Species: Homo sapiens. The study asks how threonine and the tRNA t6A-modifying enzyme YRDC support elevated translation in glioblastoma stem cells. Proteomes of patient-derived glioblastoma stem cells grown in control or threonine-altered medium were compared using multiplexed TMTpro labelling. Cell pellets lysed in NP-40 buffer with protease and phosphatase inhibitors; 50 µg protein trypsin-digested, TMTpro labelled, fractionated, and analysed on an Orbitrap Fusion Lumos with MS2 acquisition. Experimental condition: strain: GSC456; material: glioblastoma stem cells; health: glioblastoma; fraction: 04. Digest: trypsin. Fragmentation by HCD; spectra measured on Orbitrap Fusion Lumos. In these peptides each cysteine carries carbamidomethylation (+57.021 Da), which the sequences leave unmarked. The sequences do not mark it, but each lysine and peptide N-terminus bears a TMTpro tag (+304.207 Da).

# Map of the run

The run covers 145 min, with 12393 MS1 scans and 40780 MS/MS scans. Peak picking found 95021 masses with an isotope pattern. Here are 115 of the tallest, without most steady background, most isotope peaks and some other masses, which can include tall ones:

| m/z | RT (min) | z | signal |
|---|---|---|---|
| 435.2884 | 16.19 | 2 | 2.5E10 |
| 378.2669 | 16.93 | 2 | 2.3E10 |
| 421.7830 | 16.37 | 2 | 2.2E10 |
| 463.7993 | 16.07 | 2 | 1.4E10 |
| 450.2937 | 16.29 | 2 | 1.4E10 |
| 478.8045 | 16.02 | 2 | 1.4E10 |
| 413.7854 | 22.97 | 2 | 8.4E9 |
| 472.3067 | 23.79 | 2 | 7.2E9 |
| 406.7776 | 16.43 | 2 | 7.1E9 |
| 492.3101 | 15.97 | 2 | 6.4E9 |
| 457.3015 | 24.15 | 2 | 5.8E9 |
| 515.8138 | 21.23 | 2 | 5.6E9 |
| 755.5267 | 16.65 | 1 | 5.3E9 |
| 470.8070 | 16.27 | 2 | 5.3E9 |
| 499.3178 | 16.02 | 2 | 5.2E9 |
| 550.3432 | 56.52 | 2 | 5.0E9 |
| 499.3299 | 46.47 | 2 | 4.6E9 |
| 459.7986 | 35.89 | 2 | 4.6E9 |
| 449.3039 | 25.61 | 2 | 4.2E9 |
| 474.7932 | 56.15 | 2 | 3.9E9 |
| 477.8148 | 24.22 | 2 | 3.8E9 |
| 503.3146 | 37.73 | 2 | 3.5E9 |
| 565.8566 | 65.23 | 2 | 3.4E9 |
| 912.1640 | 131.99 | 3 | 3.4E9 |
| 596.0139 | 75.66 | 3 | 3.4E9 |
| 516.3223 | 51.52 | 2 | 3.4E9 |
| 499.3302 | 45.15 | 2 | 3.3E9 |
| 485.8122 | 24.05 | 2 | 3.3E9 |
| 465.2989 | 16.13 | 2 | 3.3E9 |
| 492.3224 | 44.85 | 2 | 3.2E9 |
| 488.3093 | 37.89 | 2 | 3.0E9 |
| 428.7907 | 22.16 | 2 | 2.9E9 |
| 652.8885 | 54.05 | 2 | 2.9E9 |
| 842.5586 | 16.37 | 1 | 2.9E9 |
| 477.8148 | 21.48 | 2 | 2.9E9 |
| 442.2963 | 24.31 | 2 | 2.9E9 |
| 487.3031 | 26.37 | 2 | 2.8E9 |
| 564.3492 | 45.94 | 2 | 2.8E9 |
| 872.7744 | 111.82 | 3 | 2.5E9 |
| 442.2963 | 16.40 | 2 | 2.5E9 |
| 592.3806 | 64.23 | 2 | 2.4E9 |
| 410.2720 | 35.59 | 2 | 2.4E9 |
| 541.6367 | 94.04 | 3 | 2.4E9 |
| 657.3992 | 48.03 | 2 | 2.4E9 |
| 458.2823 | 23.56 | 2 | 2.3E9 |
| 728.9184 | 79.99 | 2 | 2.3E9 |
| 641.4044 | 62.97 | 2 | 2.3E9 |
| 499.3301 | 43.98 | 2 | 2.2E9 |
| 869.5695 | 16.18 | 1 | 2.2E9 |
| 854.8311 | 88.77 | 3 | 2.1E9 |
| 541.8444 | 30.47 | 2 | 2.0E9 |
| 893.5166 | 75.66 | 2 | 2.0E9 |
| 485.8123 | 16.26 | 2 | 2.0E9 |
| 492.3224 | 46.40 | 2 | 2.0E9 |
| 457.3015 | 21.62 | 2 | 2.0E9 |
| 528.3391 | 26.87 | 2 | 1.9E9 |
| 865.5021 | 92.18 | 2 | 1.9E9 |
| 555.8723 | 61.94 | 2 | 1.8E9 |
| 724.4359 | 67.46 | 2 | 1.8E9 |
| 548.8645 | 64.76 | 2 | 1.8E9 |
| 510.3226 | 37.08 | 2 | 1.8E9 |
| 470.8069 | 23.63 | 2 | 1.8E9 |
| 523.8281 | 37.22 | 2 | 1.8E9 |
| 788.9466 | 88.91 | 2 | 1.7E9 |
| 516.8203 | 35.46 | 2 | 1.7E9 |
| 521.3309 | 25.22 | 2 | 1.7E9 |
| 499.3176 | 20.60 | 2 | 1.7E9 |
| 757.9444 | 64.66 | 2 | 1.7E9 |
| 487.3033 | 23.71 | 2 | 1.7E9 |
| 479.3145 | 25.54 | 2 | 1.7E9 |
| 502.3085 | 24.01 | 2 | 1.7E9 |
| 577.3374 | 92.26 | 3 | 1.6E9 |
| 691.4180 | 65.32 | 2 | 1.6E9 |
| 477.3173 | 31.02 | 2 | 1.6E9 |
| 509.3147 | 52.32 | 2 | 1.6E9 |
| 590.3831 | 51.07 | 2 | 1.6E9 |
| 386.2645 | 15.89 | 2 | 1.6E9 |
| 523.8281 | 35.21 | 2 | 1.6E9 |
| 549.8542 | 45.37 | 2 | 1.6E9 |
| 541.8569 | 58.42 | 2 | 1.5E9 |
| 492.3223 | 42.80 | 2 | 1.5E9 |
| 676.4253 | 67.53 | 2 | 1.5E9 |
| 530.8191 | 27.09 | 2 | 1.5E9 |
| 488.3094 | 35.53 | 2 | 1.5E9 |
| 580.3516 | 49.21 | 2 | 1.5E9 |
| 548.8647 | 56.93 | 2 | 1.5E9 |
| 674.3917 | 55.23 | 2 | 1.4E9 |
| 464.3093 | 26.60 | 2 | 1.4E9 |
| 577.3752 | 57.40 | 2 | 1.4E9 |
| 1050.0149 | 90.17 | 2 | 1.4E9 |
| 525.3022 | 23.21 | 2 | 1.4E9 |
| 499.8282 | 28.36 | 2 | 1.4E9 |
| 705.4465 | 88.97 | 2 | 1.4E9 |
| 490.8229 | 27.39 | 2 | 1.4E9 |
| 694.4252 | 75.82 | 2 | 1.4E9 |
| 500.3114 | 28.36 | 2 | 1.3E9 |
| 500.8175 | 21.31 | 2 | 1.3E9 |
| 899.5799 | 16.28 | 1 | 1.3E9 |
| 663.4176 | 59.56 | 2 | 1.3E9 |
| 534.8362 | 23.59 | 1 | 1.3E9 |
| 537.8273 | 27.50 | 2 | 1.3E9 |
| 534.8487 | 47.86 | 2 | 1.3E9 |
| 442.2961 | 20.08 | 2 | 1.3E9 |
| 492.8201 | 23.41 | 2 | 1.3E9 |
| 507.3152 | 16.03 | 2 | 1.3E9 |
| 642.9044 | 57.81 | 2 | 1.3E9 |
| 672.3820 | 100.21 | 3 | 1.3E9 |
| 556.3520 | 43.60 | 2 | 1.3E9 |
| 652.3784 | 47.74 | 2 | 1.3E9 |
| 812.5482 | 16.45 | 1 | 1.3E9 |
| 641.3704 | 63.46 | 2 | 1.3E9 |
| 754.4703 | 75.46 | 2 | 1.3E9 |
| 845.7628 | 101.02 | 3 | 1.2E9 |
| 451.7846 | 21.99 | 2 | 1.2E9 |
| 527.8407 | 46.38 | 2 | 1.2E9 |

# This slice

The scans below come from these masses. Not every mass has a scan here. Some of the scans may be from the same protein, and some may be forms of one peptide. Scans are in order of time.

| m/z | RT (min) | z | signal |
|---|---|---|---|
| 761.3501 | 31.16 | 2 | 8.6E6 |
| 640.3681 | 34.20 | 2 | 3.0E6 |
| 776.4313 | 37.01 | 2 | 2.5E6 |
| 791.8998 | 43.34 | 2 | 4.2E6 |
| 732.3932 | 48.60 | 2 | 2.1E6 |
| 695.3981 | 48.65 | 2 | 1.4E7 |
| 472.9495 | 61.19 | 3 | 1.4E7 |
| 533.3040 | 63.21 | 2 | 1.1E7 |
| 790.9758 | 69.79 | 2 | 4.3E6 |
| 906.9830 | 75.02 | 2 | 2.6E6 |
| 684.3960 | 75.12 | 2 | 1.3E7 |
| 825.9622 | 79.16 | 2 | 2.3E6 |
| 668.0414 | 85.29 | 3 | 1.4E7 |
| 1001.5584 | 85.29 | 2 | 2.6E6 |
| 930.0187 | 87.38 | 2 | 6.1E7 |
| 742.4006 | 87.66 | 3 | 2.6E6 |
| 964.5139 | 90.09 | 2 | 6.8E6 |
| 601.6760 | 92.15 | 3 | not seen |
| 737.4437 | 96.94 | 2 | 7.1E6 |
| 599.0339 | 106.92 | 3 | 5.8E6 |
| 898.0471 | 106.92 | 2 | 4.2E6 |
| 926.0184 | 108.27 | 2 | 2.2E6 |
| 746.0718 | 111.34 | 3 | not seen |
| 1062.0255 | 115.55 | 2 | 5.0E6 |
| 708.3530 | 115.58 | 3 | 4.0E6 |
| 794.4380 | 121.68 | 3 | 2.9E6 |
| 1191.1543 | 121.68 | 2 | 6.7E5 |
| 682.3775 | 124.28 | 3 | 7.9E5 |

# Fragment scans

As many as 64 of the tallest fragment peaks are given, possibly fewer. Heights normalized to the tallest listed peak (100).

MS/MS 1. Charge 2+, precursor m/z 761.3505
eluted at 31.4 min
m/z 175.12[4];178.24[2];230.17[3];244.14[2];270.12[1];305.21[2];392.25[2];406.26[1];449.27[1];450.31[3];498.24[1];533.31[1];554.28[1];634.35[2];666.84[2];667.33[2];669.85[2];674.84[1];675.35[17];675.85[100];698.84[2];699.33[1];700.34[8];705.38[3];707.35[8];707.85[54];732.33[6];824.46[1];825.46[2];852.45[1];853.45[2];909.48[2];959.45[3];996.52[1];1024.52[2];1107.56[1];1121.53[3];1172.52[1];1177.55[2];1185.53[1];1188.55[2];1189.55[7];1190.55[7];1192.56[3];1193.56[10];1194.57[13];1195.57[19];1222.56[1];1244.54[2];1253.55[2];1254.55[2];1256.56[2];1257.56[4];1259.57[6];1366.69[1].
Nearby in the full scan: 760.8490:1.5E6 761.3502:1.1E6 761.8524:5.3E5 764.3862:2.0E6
Interpreted peaks: nothing assigned
Putative IDs: unidentified

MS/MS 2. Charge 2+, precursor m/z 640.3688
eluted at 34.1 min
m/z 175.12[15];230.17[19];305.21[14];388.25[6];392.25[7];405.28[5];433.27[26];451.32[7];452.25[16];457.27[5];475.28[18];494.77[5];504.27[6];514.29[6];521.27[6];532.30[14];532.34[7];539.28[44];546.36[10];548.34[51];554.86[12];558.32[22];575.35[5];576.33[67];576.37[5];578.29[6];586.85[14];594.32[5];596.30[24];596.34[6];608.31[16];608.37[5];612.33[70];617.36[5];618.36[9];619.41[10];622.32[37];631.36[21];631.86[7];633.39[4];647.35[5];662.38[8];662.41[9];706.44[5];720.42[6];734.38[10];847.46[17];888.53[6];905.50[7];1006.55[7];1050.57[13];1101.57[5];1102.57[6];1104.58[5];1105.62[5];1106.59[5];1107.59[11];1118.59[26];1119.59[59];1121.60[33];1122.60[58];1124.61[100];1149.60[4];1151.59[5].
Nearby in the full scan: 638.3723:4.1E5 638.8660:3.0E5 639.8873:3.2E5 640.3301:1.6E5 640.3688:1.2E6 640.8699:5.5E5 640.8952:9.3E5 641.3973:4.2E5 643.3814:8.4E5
Interpreted peaks: y1 +R (175.12) | y6 (647.35) | y7 +S (734.38) | y8 +L (847.46) | b1 +Q (433.27) | b2 +L (546.36) | b3 +S (633.39) | b4 +S (720.42) | b6 +QG (905.50) | b7 +T (1006.55) | b8 +V (1105.62) | a1 (405.28) | p-H2O 2+ (631.36) | p-NH3 2+ (631.86) | intact tag (305.21)
Putative IDs:
* QLSSQGTVR - fairly confident
From: E3 ubiquitin-protein ligase makorin-2 (MKRN2, Q9H000)
Another precursor seems to contribute: AAQSAPK/2 at m/z 640.90, with y1 (451.32) | b3 (575.35) | y3 (619.41) | b4 (662.38) | y4 (706.44)

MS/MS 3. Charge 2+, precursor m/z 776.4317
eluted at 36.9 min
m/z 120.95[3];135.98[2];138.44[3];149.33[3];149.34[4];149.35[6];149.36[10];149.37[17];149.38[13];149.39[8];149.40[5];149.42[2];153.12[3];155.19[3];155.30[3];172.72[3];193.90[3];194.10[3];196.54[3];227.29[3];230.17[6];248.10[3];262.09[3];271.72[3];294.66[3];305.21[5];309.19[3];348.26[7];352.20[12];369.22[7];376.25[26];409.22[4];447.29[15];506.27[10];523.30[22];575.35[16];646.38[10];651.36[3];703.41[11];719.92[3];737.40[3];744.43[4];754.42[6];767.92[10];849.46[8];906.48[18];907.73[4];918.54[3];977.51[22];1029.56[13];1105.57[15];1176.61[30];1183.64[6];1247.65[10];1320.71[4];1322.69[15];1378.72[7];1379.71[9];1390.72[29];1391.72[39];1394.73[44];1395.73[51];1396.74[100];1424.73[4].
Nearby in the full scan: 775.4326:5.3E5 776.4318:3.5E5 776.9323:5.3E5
Interpreted peaks: y3 +PPR (369.22) | y5 +PG (523.30) | y6 +Q (651.36) | y8 +PT (849.46) | y9 +G (906.48) | y10 +A (977.51) | y11 +Q (1105.57) | y12 +A (1176.61) | b1 +A (376.25) | b2 +A (447.29) | b3 +Q (575.35) | b4 +A (646.38) | b5 +G (703.41) | b8 +PTQ (1029.56) | b10 +PG (1183.64) | y3-NH3 (352.20) | y4-NH3 (409.22) | y5-NH3 (506.27) | a1 (348.26) | p-NH3 2+ (767.92) | intact tag (305.21)
Putative IDs:
* AAQAGPTQPGPPR - confident
From: PHD finger protein 23 (PHF23, Q9BUL5)

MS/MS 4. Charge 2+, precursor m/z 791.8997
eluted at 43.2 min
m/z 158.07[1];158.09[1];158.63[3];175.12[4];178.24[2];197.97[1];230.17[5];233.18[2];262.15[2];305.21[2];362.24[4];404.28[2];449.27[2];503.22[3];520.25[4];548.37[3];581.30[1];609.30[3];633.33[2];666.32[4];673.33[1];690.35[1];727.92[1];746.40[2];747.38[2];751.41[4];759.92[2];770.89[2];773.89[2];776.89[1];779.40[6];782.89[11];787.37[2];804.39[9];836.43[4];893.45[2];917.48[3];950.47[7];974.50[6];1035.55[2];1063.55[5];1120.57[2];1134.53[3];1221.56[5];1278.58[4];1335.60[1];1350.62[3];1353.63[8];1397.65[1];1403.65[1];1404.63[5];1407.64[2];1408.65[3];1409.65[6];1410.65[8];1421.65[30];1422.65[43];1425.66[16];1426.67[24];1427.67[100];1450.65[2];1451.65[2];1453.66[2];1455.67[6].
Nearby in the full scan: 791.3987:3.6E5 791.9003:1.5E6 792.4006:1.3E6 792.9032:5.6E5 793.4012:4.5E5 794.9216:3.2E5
Interpreted peaks: y1 +R (175.12) | y2 +S (262.15) | y6 (520.25) | y7 +I (633.33) | y8 +G (690.35) | y9 +G (747.38) | y10 +G (804.39) | y11 +I (917.48) | y12 +G (974.50) | y13 +C (1134.53) | y14 +S (1221.56) | b1 +G (362.24) | b2 +S (449.27) | b3 +C (609.30) | b4 +G (666.32) | b5 +I (779.40) | b6 +G (836.43) | b7 +G (893.45) | b8 +G (950.47) | b9 +I (1063.55) | b10 +G (1120.57) | y1-NH3 (158.09) | y6-NH3 (503.22) | y8-NH3 (673.33) | y10-NH3 (787.37) | a3 (581.30) | a5 (751.41) | a9 (1035.55) | p-H2O 2+ (782.89) | intact tag (305.21)
Putative IDs:
* GSCGIGGGIGGGSSR - confident
From: Keratin, type I cytoskeletal 14 (KRT14, P02533) (or a close relative), a common contaminant

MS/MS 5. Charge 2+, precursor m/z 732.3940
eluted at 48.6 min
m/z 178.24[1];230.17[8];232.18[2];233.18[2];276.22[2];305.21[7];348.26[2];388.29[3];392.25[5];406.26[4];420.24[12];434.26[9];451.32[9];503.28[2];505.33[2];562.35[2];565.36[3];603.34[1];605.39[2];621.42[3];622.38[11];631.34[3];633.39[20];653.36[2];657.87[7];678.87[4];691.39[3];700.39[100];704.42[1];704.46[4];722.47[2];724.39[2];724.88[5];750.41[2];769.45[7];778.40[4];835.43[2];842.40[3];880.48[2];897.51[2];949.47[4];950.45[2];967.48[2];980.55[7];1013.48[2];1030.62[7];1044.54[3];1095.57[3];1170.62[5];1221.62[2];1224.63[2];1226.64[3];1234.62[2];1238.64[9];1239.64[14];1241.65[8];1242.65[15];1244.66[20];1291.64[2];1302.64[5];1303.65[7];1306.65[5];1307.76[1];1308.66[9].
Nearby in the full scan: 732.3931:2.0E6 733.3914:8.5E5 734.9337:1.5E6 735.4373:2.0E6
Interpreted peaks: y1 +K (451.32) | y2 +N (565.36) | y3 +G (622.38) | y4 +F (769.45) | y5 +Q (897.51) | y6 +M(+15.99) (1044.54) | b1 +D (420.24) | b4 +M(+15.99)QF (842.40) | y5-NH3 (880.48) | y6-CH4SO (980.55) | b2-CH4SO (503.28) | b3-CH4SO (631.34) | b4-CH4SO (778.40) | b5-CH4SO (835.43) | b6-CH4SO (949.47) | a1 (392.25) | p-CH4SO 2+ (700.39) | intact tag (305.21)
Putative IDs:
* DM(+15.99)QFGNK - fairly confident
From: All trans-polyprenyl-diphosphate synthase PDSS2 (PDSS2, Q86YH6)

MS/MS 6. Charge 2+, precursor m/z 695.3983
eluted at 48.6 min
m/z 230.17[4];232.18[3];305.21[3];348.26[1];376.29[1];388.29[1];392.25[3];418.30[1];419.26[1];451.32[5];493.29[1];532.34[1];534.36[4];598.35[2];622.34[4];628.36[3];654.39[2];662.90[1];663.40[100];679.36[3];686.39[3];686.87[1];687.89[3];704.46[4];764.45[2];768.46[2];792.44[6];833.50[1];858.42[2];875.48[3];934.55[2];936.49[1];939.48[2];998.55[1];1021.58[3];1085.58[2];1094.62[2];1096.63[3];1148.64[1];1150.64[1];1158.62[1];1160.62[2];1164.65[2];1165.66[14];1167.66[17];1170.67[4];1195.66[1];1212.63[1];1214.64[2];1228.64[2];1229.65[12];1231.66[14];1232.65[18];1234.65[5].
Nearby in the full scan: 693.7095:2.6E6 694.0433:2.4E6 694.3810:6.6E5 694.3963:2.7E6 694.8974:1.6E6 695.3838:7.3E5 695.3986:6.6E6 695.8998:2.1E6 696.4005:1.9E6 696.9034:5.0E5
Interpreted peaks: y1 +K (451.32) | y2 +M(+15.99) (598.35) | b1 +L (418.30) | b4 +SAS (663.40) | b5 +E (792.44) | b6 +M(+15.99) (939.48) | y2-CH4SO (534.36) | b6-CH4SO (875.48) | a5 (764.45) | p-H2O 2+ (686.39) | intact tag (305.21)
Putative IDs:
* LSASEM(+15.99)K - leaning
From: Calcium and integrin-binding protein 1 (CIB1, Q99828), if the peptide is right

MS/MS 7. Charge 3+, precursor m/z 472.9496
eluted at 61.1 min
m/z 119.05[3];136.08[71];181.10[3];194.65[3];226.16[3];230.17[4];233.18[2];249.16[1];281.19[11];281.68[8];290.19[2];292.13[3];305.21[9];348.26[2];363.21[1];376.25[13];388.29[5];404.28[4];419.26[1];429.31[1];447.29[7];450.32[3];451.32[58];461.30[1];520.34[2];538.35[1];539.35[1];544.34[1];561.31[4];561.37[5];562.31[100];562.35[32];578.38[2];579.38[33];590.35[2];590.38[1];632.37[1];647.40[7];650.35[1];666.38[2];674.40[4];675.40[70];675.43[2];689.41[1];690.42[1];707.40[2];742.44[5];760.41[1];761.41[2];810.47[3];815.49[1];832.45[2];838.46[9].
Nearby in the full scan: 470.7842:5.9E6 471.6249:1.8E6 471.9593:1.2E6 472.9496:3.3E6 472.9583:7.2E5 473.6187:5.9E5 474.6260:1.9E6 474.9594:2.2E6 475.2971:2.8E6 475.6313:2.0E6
Interpreted peaks: y1 +K (451.32) | y1 2+ (226.16) | y2 +Q (579.38) | y2 2+ (290.19) | y3 +Y (742.44) | b1 +A (376.25) | b3 +DA (562.31) | b4 +L (675.40) | b5 +Y (838.46) | y2-H2O (561.37) | y2-NH3 (562.35) | y2-NH3 2+ (281.68) | y3-NH3 2+ (363.21) | a1 (348.26) | a4 (647.40) | a5 (810.47) | YQ internal (292.13) | imm Y (136.08) | intact tag (305.21)
Putative IDs:
* ADALYQK - fairly confident
From: Nitric oxide-associated protein 1 (NOA1, Q8NC60)

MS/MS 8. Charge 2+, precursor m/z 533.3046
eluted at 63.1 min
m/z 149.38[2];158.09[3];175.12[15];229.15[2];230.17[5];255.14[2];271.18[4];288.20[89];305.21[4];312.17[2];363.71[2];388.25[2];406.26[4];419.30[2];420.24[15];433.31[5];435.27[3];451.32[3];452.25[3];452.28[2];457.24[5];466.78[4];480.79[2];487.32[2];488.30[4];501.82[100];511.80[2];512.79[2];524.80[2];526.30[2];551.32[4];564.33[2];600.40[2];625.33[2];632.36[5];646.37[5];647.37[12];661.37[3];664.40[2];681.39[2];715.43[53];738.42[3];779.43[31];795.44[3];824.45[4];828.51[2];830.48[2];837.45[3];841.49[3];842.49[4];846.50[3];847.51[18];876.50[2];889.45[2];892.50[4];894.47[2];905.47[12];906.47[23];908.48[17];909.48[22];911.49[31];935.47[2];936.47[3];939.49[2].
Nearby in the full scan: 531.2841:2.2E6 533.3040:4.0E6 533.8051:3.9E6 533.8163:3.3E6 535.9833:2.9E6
Interpreted peaks: y1 +R (175.12) | y6 (646.37) | b1 +D (420.24) | y1-NH3 (158.09) | y2-NH3 (255.14) | y3-NH3 (312.17) | intact tag (305.21)
Putative IDs:
* DFGLGPR - leaning
From: GPALPP motifs-containing protein 1 (GPALPP1, Q8IXQ4), if the peptide is right

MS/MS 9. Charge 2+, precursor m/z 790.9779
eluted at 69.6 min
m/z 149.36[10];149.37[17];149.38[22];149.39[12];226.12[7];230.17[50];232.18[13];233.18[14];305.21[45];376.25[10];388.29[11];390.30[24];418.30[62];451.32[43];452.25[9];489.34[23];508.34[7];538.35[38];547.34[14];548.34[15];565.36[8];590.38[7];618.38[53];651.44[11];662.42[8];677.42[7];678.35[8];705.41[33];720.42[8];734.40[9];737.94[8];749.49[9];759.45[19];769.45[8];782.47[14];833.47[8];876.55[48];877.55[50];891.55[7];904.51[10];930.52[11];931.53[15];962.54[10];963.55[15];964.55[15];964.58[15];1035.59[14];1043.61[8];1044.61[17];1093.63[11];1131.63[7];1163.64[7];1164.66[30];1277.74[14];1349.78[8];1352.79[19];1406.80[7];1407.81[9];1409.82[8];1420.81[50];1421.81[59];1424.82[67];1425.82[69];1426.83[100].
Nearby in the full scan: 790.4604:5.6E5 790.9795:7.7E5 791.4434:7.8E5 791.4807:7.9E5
Interpreted peaks: y1 +K (451.32) | y2 +S (538.35) | y3 +L (651.44) | y5 +PQ (876.55) | b1 +L (418.30) | b2 +A (489.34) | b3 +E (618.38) | b4 +S (705.41) | b6 +PQ (930.52) | b7 +L (1043.61) | a1 (390.30) | a3 (590.38) | a4 (677.42) | p-NH3 2+ (782.47) | intact tag (305.21) | y5 isotope (877.55)
Putative IDs:
* LAESPQLSK - confident
From: Coiled-coil domain-containing protein 102A (CCDC102A, Q96A19)
Another precursor seems to contribute: NSVEVALNK/2 at m/z 791.48, with y2 (565.36) | b4 (734.40) | y4 (749.49) | b5 (833.47) | b6 (904.51) | b8 (1131.63)

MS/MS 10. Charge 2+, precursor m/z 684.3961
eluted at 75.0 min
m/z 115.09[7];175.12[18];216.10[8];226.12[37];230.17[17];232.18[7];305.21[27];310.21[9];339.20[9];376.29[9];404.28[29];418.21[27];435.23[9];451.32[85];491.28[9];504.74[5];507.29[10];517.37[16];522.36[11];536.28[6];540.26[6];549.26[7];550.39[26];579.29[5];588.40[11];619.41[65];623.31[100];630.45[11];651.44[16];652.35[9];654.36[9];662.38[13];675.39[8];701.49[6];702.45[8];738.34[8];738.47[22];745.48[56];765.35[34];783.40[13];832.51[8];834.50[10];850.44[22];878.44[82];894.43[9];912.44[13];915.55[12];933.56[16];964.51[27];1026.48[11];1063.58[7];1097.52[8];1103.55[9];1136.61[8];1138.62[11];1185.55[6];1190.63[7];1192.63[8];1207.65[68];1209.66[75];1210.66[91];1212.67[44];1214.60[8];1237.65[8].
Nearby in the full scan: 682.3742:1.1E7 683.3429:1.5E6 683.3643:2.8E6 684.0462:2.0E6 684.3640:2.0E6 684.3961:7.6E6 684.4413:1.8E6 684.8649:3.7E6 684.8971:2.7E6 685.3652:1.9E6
Interpreted peaks: y1 +R (175.12) | y3 +PY (435.23) | y4 +T (536.28) | y5 +S (623.31) | y6 +D (738.34) | y8 +LI (964.51) | b1 +V (404.28) | b2 +L (517.37) | b3 +I (630.45) | b4 +D (745.48) | b5 +S (832.51) | b6 +T (933.56) | y3-NH3 (418.21) | b6-H2O (915.55) | a1 (376.29) | p-H2O 2+ (675.39) | intact tag (305.21)
Putative IDs:
* VLIDSTPYR - confident
From: Small ribosomal subunit protein eS8 (RPS8, P62241)

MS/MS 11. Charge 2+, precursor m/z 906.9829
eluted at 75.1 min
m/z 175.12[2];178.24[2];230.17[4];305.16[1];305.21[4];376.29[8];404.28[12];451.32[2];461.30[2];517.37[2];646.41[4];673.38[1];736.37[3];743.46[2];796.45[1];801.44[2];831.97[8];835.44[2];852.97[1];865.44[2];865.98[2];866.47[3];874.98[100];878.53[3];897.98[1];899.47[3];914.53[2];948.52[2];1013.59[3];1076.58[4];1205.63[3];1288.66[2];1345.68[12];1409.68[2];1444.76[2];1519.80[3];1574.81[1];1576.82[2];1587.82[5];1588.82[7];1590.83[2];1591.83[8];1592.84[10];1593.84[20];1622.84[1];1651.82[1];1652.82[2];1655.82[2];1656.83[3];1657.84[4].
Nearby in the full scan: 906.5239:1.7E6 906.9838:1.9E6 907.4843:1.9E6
Interpreted peaks: y1 +R (175.12) | y6 (736.37) | y7 +V (835.44) | y8 +L (948.52) | y9 +Q (1076.58) | y12 +GM(+15.99)E (1409.68) | b1 +V (404.28) | b2 +G (461.30) | b5 +M(+15.99)EQ (865.44) | y2-NH3 (305.16) | y11-CH4SO (1288.66) | y12-CH4SO (1345.68) | b4-CH4SO (673.38) | b5-CH4SO (801.44) | b6-CH4SO (914.53) | b7-CH4SO (1013.59) | a1 (376.29) | p-CH4SO 2+ (874.98) | p-H2O 2+ (897.98) | intact tag (305.21)
Putative IDs:
* VGM(+15.99)EQLVQNATFR - confident
From: FH1/FH2 domain-containing protein 1 (FHOD1, Q9Y613)

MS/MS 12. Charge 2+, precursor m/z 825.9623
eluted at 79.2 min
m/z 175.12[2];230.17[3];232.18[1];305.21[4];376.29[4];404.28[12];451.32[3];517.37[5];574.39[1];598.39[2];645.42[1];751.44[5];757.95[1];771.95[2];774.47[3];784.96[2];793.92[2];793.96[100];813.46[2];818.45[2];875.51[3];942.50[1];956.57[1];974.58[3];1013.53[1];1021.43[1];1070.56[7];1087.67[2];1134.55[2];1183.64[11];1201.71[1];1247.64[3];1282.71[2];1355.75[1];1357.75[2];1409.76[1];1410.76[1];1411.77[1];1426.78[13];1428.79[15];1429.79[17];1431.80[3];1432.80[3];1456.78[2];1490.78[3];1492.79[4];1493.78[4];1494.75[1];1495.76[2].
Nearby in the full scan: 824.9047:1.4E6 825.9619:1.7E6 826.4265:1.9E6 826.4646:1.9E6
Interpreted peaks: y1 +R (175.12) | y10 (1134.55) | y11 +L (1247.64) | b1 +V (404.28) | b2 +L (517.37) | b3 +G (574.39) | b4 +A (645.42) | b5 +E (774.47) | b6 +T (875.51) | b7 +V (974.58) | b8 +L (1087.67) | b9 +N (1201.71) | y7-CH4SO (813.46) | y8-CH4SO (942.50) | y9-CH4SO (1013.53) | y10-CH4SO (1070.56) | y11-CH4SO (1183.64) | b7-H2O (956.57) | a1 (376.29) | p-CH4SO 2+ (793.96) | intact tag (305.21)
Putative IDs:
* VLGAETVLNQM(+15.99)R - confident
From: Heterogeneous nuclear ribonucleoprotein U-like protein 2 (HNRNPUL2, Q1KMD3)

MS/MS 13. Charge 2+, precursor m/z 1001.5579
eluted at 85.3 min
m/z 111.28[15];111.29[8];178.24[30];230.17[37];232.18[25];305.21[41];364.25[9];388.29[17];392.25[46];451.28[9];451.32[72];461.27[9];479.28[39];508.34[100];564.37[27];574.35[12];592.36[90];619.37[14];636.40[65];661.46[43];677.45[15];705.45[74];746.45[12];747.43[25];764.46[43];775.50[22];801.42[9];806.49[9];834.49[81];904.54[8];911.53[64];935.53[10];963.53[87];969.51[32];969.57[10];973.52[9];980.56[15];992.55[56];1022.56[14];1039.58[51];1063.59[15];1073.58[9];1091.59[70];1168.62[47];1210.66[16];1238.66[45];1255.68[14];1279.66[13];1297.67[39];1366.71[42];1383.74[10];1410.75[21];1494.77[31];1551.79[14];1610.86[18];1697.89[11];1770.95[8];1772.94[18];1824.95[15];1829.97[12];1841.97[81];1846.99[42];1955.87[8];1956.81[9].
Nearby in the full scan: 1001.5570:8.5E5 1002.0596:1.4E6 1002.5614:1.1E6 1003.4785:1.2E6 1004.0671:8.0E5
Interpreted peaks: y1 +K (451.32) | y2 +G (508.34) | y3 +Q (636.40) | y4 +Q (764.46) | y5 +F (911.53) | y6 +Q (1039.58) | y7 +E (1168.62) | y8 +E (1297.67) | y9 +L (1410.75) | y11 +SL (1610.86) | b1 +S (392.25) | b2 +S (479.28) | b3 +L (592.36) | b4 +L (705.45) | b5 +E (834.49) | b6 +E (963.53) | b7 +Q (1091.59) | b8 +F (1238.66) | b9 +Q (1366.71) | b10 +Q (1494.77) | b11 +G (1551.79) | y3-NH3 (619.37) | y4-H2O (746.45) | y4-NH3 (747.43) | y6-NH3 (1022.56) | y8-H2O (1279.66) | b2-H2O (461.27) | b3-H2O (574.35) | b7-H2O (1073.58) | a1 (364.25) | a2 (451.28) | a3 (564.37) | a4 (677.45) | a5 (806.49) | a6 (935.53) | a7 (1063.59) | a8 (1210.66) | p-H2O 2+ (992.55) | intact tag (305.21)
Putative IDs:
* SSLLEEQFQQGK - confident
From: Small ribosomal subunit protein eS8 (RPS8, P62241)

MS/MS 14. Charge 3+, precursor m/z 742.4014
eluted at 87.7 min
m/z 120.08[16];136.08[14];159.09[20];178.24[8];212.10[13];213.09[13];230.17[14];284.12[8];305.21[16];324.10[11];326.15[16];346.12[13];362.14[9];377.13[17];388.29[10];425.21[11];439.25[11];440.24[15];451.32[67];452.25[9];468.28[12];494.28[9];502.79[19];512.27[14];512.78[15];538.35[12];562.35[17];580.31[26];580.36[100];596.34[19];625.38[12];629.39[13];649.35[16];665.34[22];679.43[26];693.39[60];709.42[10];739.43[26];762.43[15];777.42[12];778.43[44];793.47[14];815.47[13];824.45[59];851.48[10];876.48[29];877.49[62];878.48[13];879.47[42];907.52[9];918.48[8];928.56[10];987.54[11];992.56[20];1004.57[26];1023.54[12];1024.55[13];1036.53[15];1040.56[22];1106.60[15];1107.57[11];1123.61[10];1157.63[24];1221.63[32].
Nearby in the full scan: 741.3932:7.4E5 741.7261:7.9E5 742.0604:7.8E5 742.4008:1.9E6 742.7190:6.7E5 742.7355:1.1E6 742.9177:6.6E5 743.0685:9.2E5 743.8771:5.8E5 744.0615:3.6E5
Interpreted peaks: y1 +K (451.32) | y2 +E (580.36) | y3 +V (679.43) | y4 +N (793.47) | y5 +N (907.52) | y6 +P (1004.57) | y6 2+ (502.79) | b1 +M(+15.99) (452.25) | b2 +Q (580.31) | b3 +L (693.39) | b4 +W (879.47) | b5 +L (992.56) | b6 +N (1106.60) | b7 +D (1221.63) | y2-H2O (562.35) | y6-NH3 (987.54) | y6-NH3 2+ (494.28) | y12-H2O 2+ (878.48) | b3-CH4SO (629.39) | b4-CH4SO (815.47) | b5-CH4SO (928.56) | b7-CH4SO (1157.63) | a4 (851.48) | PN internal (212.10) | DP internal (213.09) | PNN internal (326.15) | PNNV internal (425.21) | imm W (159.09) | intact tag (305.21)
Putative IDs:
* M(+15.99)QLWLNDPNNVEK - confident
From: Homeobox protein cut-like 1 (CUX1, P39880)
Another precursor seems to contribute: SQELNFVM(+15.99)DVNSSK/3 at m/z 741.39, with y2 (538.35) | y3 (625.38) | b3 (649.35) | y4 (739.43) | b4 (762.43) | b6 (1023.54)

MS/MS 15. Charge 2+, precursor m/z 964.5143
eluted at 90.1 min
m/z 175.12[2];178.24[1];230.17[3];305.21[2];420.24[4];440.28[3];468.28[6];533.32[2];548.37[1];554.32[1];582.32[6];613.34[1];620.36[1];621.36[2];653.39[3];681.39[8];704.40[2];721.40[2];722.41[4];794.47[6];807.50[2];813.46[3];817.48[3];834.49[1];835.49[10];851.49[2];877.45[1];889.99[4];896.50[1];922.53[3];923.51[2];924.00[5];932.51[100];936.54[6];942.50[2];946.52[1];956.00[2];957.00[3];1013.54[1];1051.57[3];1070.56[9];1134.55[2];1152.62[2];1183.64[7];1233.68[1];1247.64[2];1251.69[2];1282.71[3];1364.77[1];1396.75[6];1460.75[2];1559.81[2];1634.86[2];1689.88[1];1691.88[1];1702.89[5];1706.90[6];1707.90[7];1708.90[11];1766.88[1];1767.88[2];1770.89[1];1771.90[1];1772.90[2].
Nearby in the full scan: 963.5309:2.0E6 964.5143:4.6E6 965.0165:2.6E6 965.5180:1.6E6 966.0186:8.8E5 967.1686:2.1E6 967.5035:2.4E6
Relative to scan 12, this peptide measures about 277.10 Da heavier. Shared peaks include that scan's y1, y10 and y11. Shifted by that mass: that scan's b1 to 681.39 (b3 here), b2 to 794.47 (b4 here), b3 to 851.49 (b5 here), b4 to 922.53 (b6 here), b5 to 1051.57 (b7 here).
Interpreted peaks: y1 +R (175.12) | y7 (877.45) | y10 +GAE (1134.55) | y11 +L (1247.64) | y13 +NV (1460.75) | b1 +Y (468.28) | b2 +N (582.32) | b3 +V (681.39) | b4 +L (794.47) | b5 +G (851.49) | b6 +A (922.53) | b7 +E (1051.57) | b8 +T (1152.62) | b9 +V (1251.69) | b10 +L (1364.77) | y5-CH4SO (613.34) | y7-CH4SO (813.46) | y8-CH4SO (942.50) | y9-CH4SO (1013.54) | y10-CH4SO (1070.56) | y11-CH4SO (1183.64) | y12-CH4SO (1282.71) | y13-CH4SO (1396.75) | b9-H2O (1233.68) | a1 (440.28) | a2 (554.32) | a3 (653.39) | p-CH4SO 2+ (932.51) | p-NH3 2+ (956.00) | intact tag (305.21)
Putative IDs:
* YNVLGAETVLNQM(+15.99)R - confident
From: Heterogeneous nuclear ribonucleoprotein U-like protein 2 (HNRNPUL2, Q1KMD3)

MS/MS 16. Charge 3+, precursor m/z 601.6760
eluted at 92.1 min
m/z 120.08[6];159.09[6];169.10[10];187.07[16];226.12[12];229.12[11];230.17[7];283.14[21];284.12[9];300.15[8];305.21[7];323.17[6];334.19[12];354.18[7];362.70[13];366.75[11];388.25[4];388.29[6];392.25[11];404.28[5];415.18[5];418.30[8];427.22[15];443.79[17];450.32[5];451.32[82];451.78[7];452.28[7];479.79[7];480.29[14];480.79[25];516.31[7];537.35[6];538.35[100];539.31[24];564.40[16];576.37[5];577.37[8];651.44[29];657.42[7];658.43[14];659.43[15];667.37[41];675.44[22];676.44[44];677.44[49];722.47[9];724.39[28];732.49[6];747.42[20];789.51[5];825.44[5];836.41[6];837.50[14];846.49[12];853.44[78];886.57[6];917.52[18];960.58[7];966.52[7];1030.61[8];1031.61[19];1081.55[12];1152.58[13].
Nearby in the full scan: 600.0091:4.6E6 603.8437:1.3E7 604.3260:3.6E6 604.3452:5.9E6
Interpreted peaks: y1 +K (451.32) | y2 +S (538.35) | y3 +L (651.44) | y4 +A (722.47) | y5 +D (837.50) | b1 +S (392.25) | b2 +F (539.31) | b3 +Q (667.37) | b4 +G (724.39) | b5 +E (853.44) | b6 +I (966.52) | b7 +D (1081.55) | b8 +A (1152.58) | b5-NH3 (836.41) | a5 (825.44) | GE internal (187.07) | ID internal (229.12) | GEI internal (300.15) | GEID internal (415.18) | imm F (120.08) | intact tag (305.21)
Putative IDs:
* SFQGEIDALSK - confident
From: Homeobox protein cut-like 1 (CUX1, P39880)

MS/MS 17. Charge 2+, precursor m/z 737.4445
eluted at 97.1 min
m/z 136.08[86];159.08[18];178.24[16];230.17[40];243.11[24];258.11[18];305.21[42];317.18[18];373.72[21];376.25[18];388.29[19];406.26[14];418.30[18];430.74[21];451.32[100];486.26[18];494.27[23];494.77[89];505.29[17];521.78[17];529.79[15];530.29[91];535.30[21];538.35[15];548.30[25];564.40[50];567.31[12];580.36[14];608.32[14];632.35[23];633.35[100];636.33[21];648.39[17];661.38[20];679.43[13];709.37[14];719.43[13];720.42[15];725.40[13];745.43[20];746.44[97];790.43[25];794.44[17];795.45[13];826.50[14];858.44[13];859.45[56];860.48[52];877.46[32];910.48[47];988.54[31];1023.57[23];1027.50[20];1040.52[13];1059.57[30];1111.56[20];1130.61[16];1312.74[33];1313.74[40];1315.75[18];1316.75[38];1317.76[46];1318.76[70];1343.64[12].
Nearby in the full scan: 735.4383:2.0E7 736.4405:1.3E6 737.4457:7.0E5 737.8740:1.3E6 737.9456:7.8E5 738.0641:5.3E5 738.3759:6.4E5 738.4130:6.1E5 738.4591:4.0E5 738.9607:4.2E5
Interpreted peaks: y1 +K (451.32) | y2 +L (564.40) | y3 +D (679.43) | y4 +F (826.50) | b1 +T (406.26) | b2 +E (535.30) | b3 +L (648.39) | b4 +F (795.45) | b5 +D (910.48) | b6 +L (1023.57) | intact tag (305.21)
Putative IDs:
* TELFDLK - confident
From: Homeobox protein cut-like 1 (CUX1, P39880)

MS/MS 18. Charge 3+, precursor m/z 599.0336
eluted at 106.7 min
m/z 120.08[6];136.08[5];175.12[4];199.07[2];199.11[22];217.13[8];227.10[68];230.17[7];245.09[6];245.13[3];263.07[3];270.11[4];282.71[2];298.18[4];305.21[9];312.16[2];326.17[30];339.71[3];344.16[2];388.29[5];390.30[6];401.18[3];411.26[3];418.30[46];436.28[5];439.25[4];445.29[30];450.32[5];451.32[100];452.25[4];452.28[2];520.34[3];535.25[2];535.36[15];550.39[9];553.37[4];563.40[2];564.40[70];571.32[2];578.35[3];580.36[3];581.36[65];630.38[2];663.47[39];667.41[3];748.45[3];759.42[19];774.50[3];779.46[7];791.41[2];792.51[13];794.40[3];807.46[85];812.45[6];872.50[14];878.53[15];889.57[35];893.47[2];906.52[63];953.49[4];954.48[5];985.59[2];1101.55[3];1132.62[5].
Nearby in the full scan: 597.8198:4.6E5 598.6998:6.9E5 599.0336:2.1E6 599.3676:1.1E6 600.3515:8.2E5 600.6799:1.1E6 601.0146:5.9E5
Interpreted peaks: y1 +K (451.32) | y2 +L (564.40) | y2 2+ (282.71) | y3 +V (663.47) | y4 +E (792.51) | y5 +P (889.57) | y5 2+ (445.29) | b1 +L (418.30) | b2 +Y (581.36) | b4 +PE (807.46) | b5 +V (906.52) | b7 +PE (1132.62) | y4-H2O (774.50) | y5-H2O 2+ (436.28) | a1 (390.30) | a2 (553.37) | a4 (779.46) | a5 (878.53) | PE-CO internal (199.11) | PE internal (227.10) | PEV internal (326.17) | PEVL internal (439.25) | imm Y (136.08) | intact tag (305.21)
Putative IDs:
* LYPEVPEVLK - confident
From: Magnesium-dependent phosphatase 1 (MDP1, Q86V88)

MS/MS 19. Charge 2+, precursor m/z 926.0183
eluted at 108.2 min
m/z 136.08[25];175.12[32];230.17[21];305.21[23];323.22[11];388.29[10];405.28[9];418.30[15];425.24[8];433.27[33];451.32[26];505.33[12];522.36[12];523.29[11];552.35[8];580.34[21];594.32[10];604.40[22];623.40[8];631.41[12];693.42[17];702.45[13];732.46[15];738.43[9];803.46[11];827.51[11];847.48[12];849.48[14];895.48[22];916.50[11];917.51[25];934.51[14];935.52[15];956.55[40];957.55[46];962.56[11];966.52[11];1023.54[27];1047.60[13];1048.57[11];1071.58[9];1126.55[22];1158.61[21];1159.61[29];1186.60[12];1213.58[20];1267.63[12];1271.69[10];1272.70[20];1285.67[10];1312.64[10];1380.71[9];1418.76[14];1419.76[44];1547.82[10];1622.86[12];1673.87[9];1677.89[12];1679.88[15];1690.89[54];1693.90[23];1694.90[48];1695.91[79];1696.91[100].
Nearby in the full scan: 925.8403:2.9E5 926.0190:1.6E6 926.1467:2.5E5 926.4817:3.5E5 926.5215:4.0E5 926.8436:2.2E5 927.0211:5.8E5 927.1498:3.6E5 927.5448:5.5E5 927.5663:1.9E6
Interpreted peaks: y1 +R (175.12) | y7 (827.51) | y8 +E (956.55) | y9 +D (1071.58) | y10 +S (1158.61) | y11 +L (1271.69) | y12 +F (1418.76) | b1 +Q (433.27) | b2 +F (580.34) | b3 +L (693.42) | b5 +SD (895.48) | a1 (405.28) | a2 (552.35) | p-NH3 2+ (917.51) | intact tag (305.21) | y8 isotope (957.55) | y10 isotope (1159.61)
Putative IDs:
* QFLSDEQNILALR - confident
From: Homeobox protein cut-like 1 (CUX1, P39880)
Another precursor seems to contribute: INVAM(+15.99)ICQTLVSPPEGNQEISR/3 at m/z 926.15, with b3 (631.41) | b4 (702.45) | b5 (849.48) | b6 (962.56) | y10 (1126.55) | y11 (1213.58) | y12 (1312.64)

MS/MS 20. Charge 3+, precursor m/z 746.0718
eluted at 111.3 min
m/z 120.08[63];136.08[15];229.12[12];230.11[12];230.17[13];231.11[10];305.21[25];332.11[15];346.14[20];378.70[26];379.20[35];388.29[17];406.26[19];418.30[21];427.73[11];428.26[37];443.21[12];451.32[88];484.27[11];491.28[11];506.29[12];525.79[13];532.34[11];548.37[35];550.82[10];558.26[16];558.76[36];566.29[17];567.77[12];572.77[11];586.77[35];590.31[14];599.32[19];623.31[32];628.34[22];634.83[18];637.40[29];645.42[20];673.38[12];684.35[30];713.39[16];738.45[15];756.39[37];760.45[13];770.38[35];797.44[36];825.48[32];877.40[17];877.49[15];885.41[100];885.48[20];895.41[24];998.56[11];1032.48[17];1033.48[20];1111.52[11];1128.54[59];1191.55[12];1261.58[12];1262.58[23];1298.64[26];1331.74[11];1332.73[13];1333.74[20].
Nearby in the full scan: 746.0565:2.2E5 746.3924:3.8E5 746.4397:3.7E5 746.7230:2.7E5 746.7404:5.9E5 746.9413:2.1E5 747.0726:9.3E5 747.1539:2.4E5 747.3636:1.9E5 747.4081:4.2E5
Interpreted peaks: y1 +K (451.32) | y2 +W (637.40) | y3 +T (738.45) | y4 +S (825.48) | b3 +ESY (684.35) | b4 +I (797.44) | b7 +TDD (1128.54) | b9 +IG (1298.64) | a1 (406.26) | TDD internal (332.11) | imm Y (136.08) | intact tag (305.21)
Putative IDs:
* ESYITDDIGISTWK - confident
From: All trans-polyprenyl-diphosphate synthase PDSS2 (PDSS2, Q86YH6)

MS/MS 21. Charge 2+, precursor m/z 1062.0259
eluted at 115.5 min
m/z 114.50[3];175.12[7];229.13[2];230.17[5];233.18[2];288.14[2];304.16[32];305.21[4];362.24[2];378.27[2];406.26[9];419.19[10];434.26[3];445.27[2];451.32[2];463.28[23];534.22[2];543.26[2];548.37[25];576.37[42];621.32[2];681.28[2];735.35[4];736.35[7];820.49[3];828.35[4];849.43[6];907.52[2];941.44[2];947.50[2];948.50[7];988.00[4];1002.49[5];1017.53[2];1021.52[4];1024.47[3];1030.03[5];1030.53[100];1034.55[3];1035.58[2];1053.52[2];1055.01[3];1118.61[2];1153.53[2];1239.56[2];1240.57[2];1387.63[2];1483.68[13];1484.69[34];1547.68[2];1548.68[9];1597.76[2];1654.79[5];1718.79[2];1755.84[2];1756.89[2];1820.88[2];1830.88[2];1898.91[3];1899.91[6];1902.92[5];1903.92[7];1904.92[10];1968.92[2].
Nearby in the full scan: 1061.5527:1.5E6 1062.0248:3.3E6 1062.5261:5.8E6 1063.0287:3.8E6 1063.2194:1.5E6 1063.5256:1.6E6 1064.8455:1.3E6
Interpreted peaks: y1 +R (175.12) | y2 +E (304.16) | y3 +D (419.19) | y4 +D (534.22) | y5 +F (681.28) | y6 +F (828.35) | y7 +I (941.44) | y12 (1547.68) | b1 +T (406.26) | b2 +G (463.28) | b3 +I (576.37) | b5 +PF (820.49) | b6 +S (907.52) | b7 +Q (1035.58) | y8-CH4SO (1024.47) | y10-CH4SO (1239.56) | y12-CH4SO (1483.68) | b2-H2O (445.27) | b8-CH4SO (1118.61) | a1 (378.27) | a3 (548.37) | p-CH4SO 2+ (1030.03) | p-NH3 2+ (1053.52) | intact tag (305.21) | y10-CH4SO isotope (1240.57)
Putative IDs:
* TGIPFSQM(+15.99)IFFDDER - confident
From: Magnesium-dependent phosphatase 1 (MDP1, Q86V88)

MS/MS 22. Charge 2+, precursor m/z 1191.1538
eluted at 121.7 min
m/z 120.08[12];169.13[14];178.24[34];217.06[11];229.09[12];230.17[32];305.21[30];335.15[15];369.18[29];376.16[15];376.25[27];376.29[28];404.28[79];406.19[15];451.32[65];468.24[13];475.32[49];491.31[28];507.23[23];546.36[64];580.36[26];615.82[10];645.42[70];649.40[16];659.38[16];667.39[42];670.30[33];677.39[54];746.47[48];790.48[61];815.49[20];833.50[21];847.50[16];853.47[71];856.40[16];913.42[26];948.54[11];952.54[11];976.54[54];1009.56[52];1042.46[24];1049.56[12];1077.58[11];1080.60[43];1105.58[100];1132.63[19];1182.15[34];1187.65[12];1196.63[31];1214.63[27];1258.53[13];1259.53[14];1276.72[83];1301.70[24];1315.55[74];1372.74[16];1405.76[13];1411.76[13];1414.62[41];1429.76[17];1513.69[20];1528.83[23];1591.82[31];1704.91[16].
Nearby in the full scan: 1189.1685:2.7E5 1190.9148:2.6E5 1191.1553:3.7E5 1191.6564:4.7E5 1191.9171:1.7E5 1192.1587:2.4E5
Interpreted peaks: y1 +K (451.32) | y2 +E (580.36) | y3 +S (667.39) | y4 +W (853.47) | y5 +V (952.54) | y6 +G (1009.56) | y7 +A (1080.60) | y9 +PV (1276.72) | y10 +E (1405.76) | y12 +GE (1591.82) | y13 +L (1704.91) | b1 +V (404.28) | b2 +S (491.31) | b3 +W (677.39) | b4 +L (790.48) | b5 +G (847.50) | b6 +E (976.54) | b7 +E (1105.58) | b9 +PV (1301.70) | b10 +A (1372.74) | b11 +G (1429.76) | b12 +V (1528.83) | b3-H2O (659.38) | b11-H2O (1411.76) | a1 (376.29) | a3 (649.40) | a6 (948.54) | a7 (1077.58) | p-H2O 2+ (1182.15) | intact tag (305.21)
Putative IDs:
* VSWLGEEPVAGVWSEK - confident
From: Glutamate-rich WD repeat-containing protein 1 (GRWD1, Q9BQ67)

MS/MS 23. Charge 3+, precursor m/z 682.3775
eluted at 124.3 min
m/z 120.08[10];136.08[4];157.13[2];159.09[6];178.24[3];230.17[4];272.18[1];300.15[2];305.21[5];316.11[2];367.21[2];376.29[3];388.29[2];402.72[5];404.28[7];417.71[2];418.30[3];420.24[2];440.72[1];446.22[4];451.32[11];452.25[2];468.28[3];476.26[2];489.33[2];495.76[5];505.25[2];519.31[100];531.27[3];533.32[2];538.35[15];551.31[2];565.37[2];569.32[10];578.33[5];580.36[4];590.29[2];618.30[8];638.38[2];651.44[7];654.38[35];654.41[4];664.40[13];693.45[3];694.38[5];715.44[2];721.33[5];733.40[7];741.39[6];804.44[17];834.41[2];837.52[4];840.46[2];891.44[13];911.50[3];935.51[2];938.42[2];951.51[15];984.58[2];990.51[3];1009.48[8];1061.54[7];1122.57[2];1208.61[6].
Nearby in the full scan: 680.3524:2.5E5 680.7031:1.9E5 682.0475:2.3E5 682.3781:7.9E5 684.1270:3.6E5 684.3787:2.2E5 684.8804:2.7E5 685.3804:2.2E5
Interpreted peaks: y1 +K (451.32) | y2 +S (538.35) | y3 +I (651.44) | y4 +W (837.52) | y5 +F (984.58) | b1 +N(+0.98) (420.24) | b4 +GED (721.33) | b5 +L (834.41) | b6 +G (891.44) | b7 +V (990.51) | b8 +A (1061.54) | b9 +F (1208.61) | y6-H2O 2+ (519.31) | y12-H2O 2+ (804.44) | imm F (120.08) | imm W (159.09) | intact tag (305.21)
Putative IDs:
* N(+0.98)GEDLGVAFWISK - confident
From: Heterogeneous nuclear ribonucleoprotein U-like protein 2 (HNRNPUL2, Q1KMD3)

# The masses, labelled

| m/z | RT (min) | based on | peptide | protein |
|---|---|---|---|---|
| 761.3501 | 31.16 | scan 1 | unknown | - |
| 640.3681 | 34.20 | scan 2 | QLSSQGTVR | MKRN2 |
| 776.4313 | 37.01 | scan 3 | AAQAGPTQPGPPR | PHF23 |
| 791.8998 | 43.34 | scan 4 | GSCGIGGGIGGGSSR | KRT14 (or a close relative), a contaminant |
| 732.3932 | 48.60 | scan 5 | DM(+15.99)QFGNK | PDSS2 |
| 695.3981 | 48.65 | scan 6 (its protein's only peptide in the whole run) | LSASEM(+15.99)K (uncertain) | CIB1, if the peptide is right (rests on one peptide) |
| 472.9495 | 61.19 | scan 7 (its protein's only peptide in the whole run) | ADALYQK | NOA1 (rests on one peptide) |
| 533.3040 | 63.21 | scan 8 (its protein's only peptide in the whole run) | DFGLGPR (uncertain) | GPALPP1, if the peptide is right (rests on one peptide) |
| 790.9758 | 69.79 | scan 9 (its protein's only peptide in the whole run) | LAESPQLSK | CCDC102A (rests on one peptide) |
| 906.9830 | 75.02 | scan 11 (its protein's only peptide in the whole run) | VGM(+15.99)EQLVQNATFR | FHOD1 (rests on one peptide) |
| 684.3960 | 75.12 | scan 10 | VLIDSTPYR | RPS8 |
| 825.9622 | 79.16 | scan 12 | VLGAETVLNQM(+15.99)R | HNRNPUL2 |
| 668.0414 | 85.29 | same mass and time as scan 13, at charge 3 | SSLLEEQFQQGK | RPS8 |
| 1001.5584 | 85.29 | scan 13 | SSLLEEQFQQGK | RPS8 |
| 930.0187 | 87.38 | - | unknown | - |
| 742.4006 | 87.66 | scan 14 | M(+15.99)QLWLNDPNNVEK | CUX1 |
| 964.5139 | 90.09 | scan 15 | YNVLGAETVLNQM(+15.99)R | HNRNPUL2 |
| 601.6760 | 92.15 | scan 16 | SFQGEIDALSK | CUX1 |
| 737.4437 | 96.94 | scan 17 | TELFDLK | CUX1 |
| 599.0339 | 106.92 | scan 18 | LYPEVPEVLK | MDP1 |
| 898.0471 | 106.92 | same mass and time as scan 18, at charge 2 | LYPEVPEVLK | MDP1 |
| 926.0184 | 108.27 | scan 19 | QFLSDEQNILALR | CUX1 |
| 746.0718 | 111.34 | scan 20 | ESYITDDIGISTWK | PDSS2 |
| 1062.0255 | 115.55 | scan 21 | TGIPFSQM(+15.99)IFFDDER | MDP1 |
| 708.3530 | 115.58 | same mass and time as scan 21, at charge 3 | TGIPFSQM(+15.99)IFFDDER | MDP1 |
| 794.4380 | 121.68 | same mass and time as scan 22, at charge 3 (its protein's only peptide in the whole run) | VSWLGEEPVAGVWSEK | GRWD1 (rests on one peptide) |
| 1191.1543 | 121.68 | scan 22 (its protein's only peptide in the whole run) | VSWLGEEPVAGVWSEK | GRWD1 (rests on one peptide) |
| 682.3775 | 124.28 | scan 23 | N(+0.98)GEDLGVAFWISK | HNRNPUL2 |

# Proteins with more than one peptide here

- Scans 5 and 20: 2 peptides of All trans-polyprenyl-diphosphate synthase PDSS2 (PDSS2, Q86YH6). These scans cover residues 180-186 and 235-248 of its 399 residues.
- Scans 10 and 13: 2 peptides of Small ribosomal subunit protein eS8 (RPS8, P62241). These scans cover residues 102-110 and 159-170 of its 208 residues.
- Scans 12, 15 and 23: 3 peptides of Heterogeneous nuclear ribonucleoprotein U-like protein 2 (HNRNPUL2, Q1KMD3). These scans cover residues 379-391 and 481-494 of its 747 residues.
- Scans 14, 16, 17 and 19: 4 peptides of Homeobox protein cut-like 1 (CUX1, P39880). These scans cover residues 59-69, 209-215, 612-624 and 1185-1197 of its 1505 residues.
- Scans 18 and 21: 2 peptides of Magnesium-dependent phosphatase 1 (MDP1, Q86V88). These scans cover residues 47-56 and 111-125 of its 176 residues.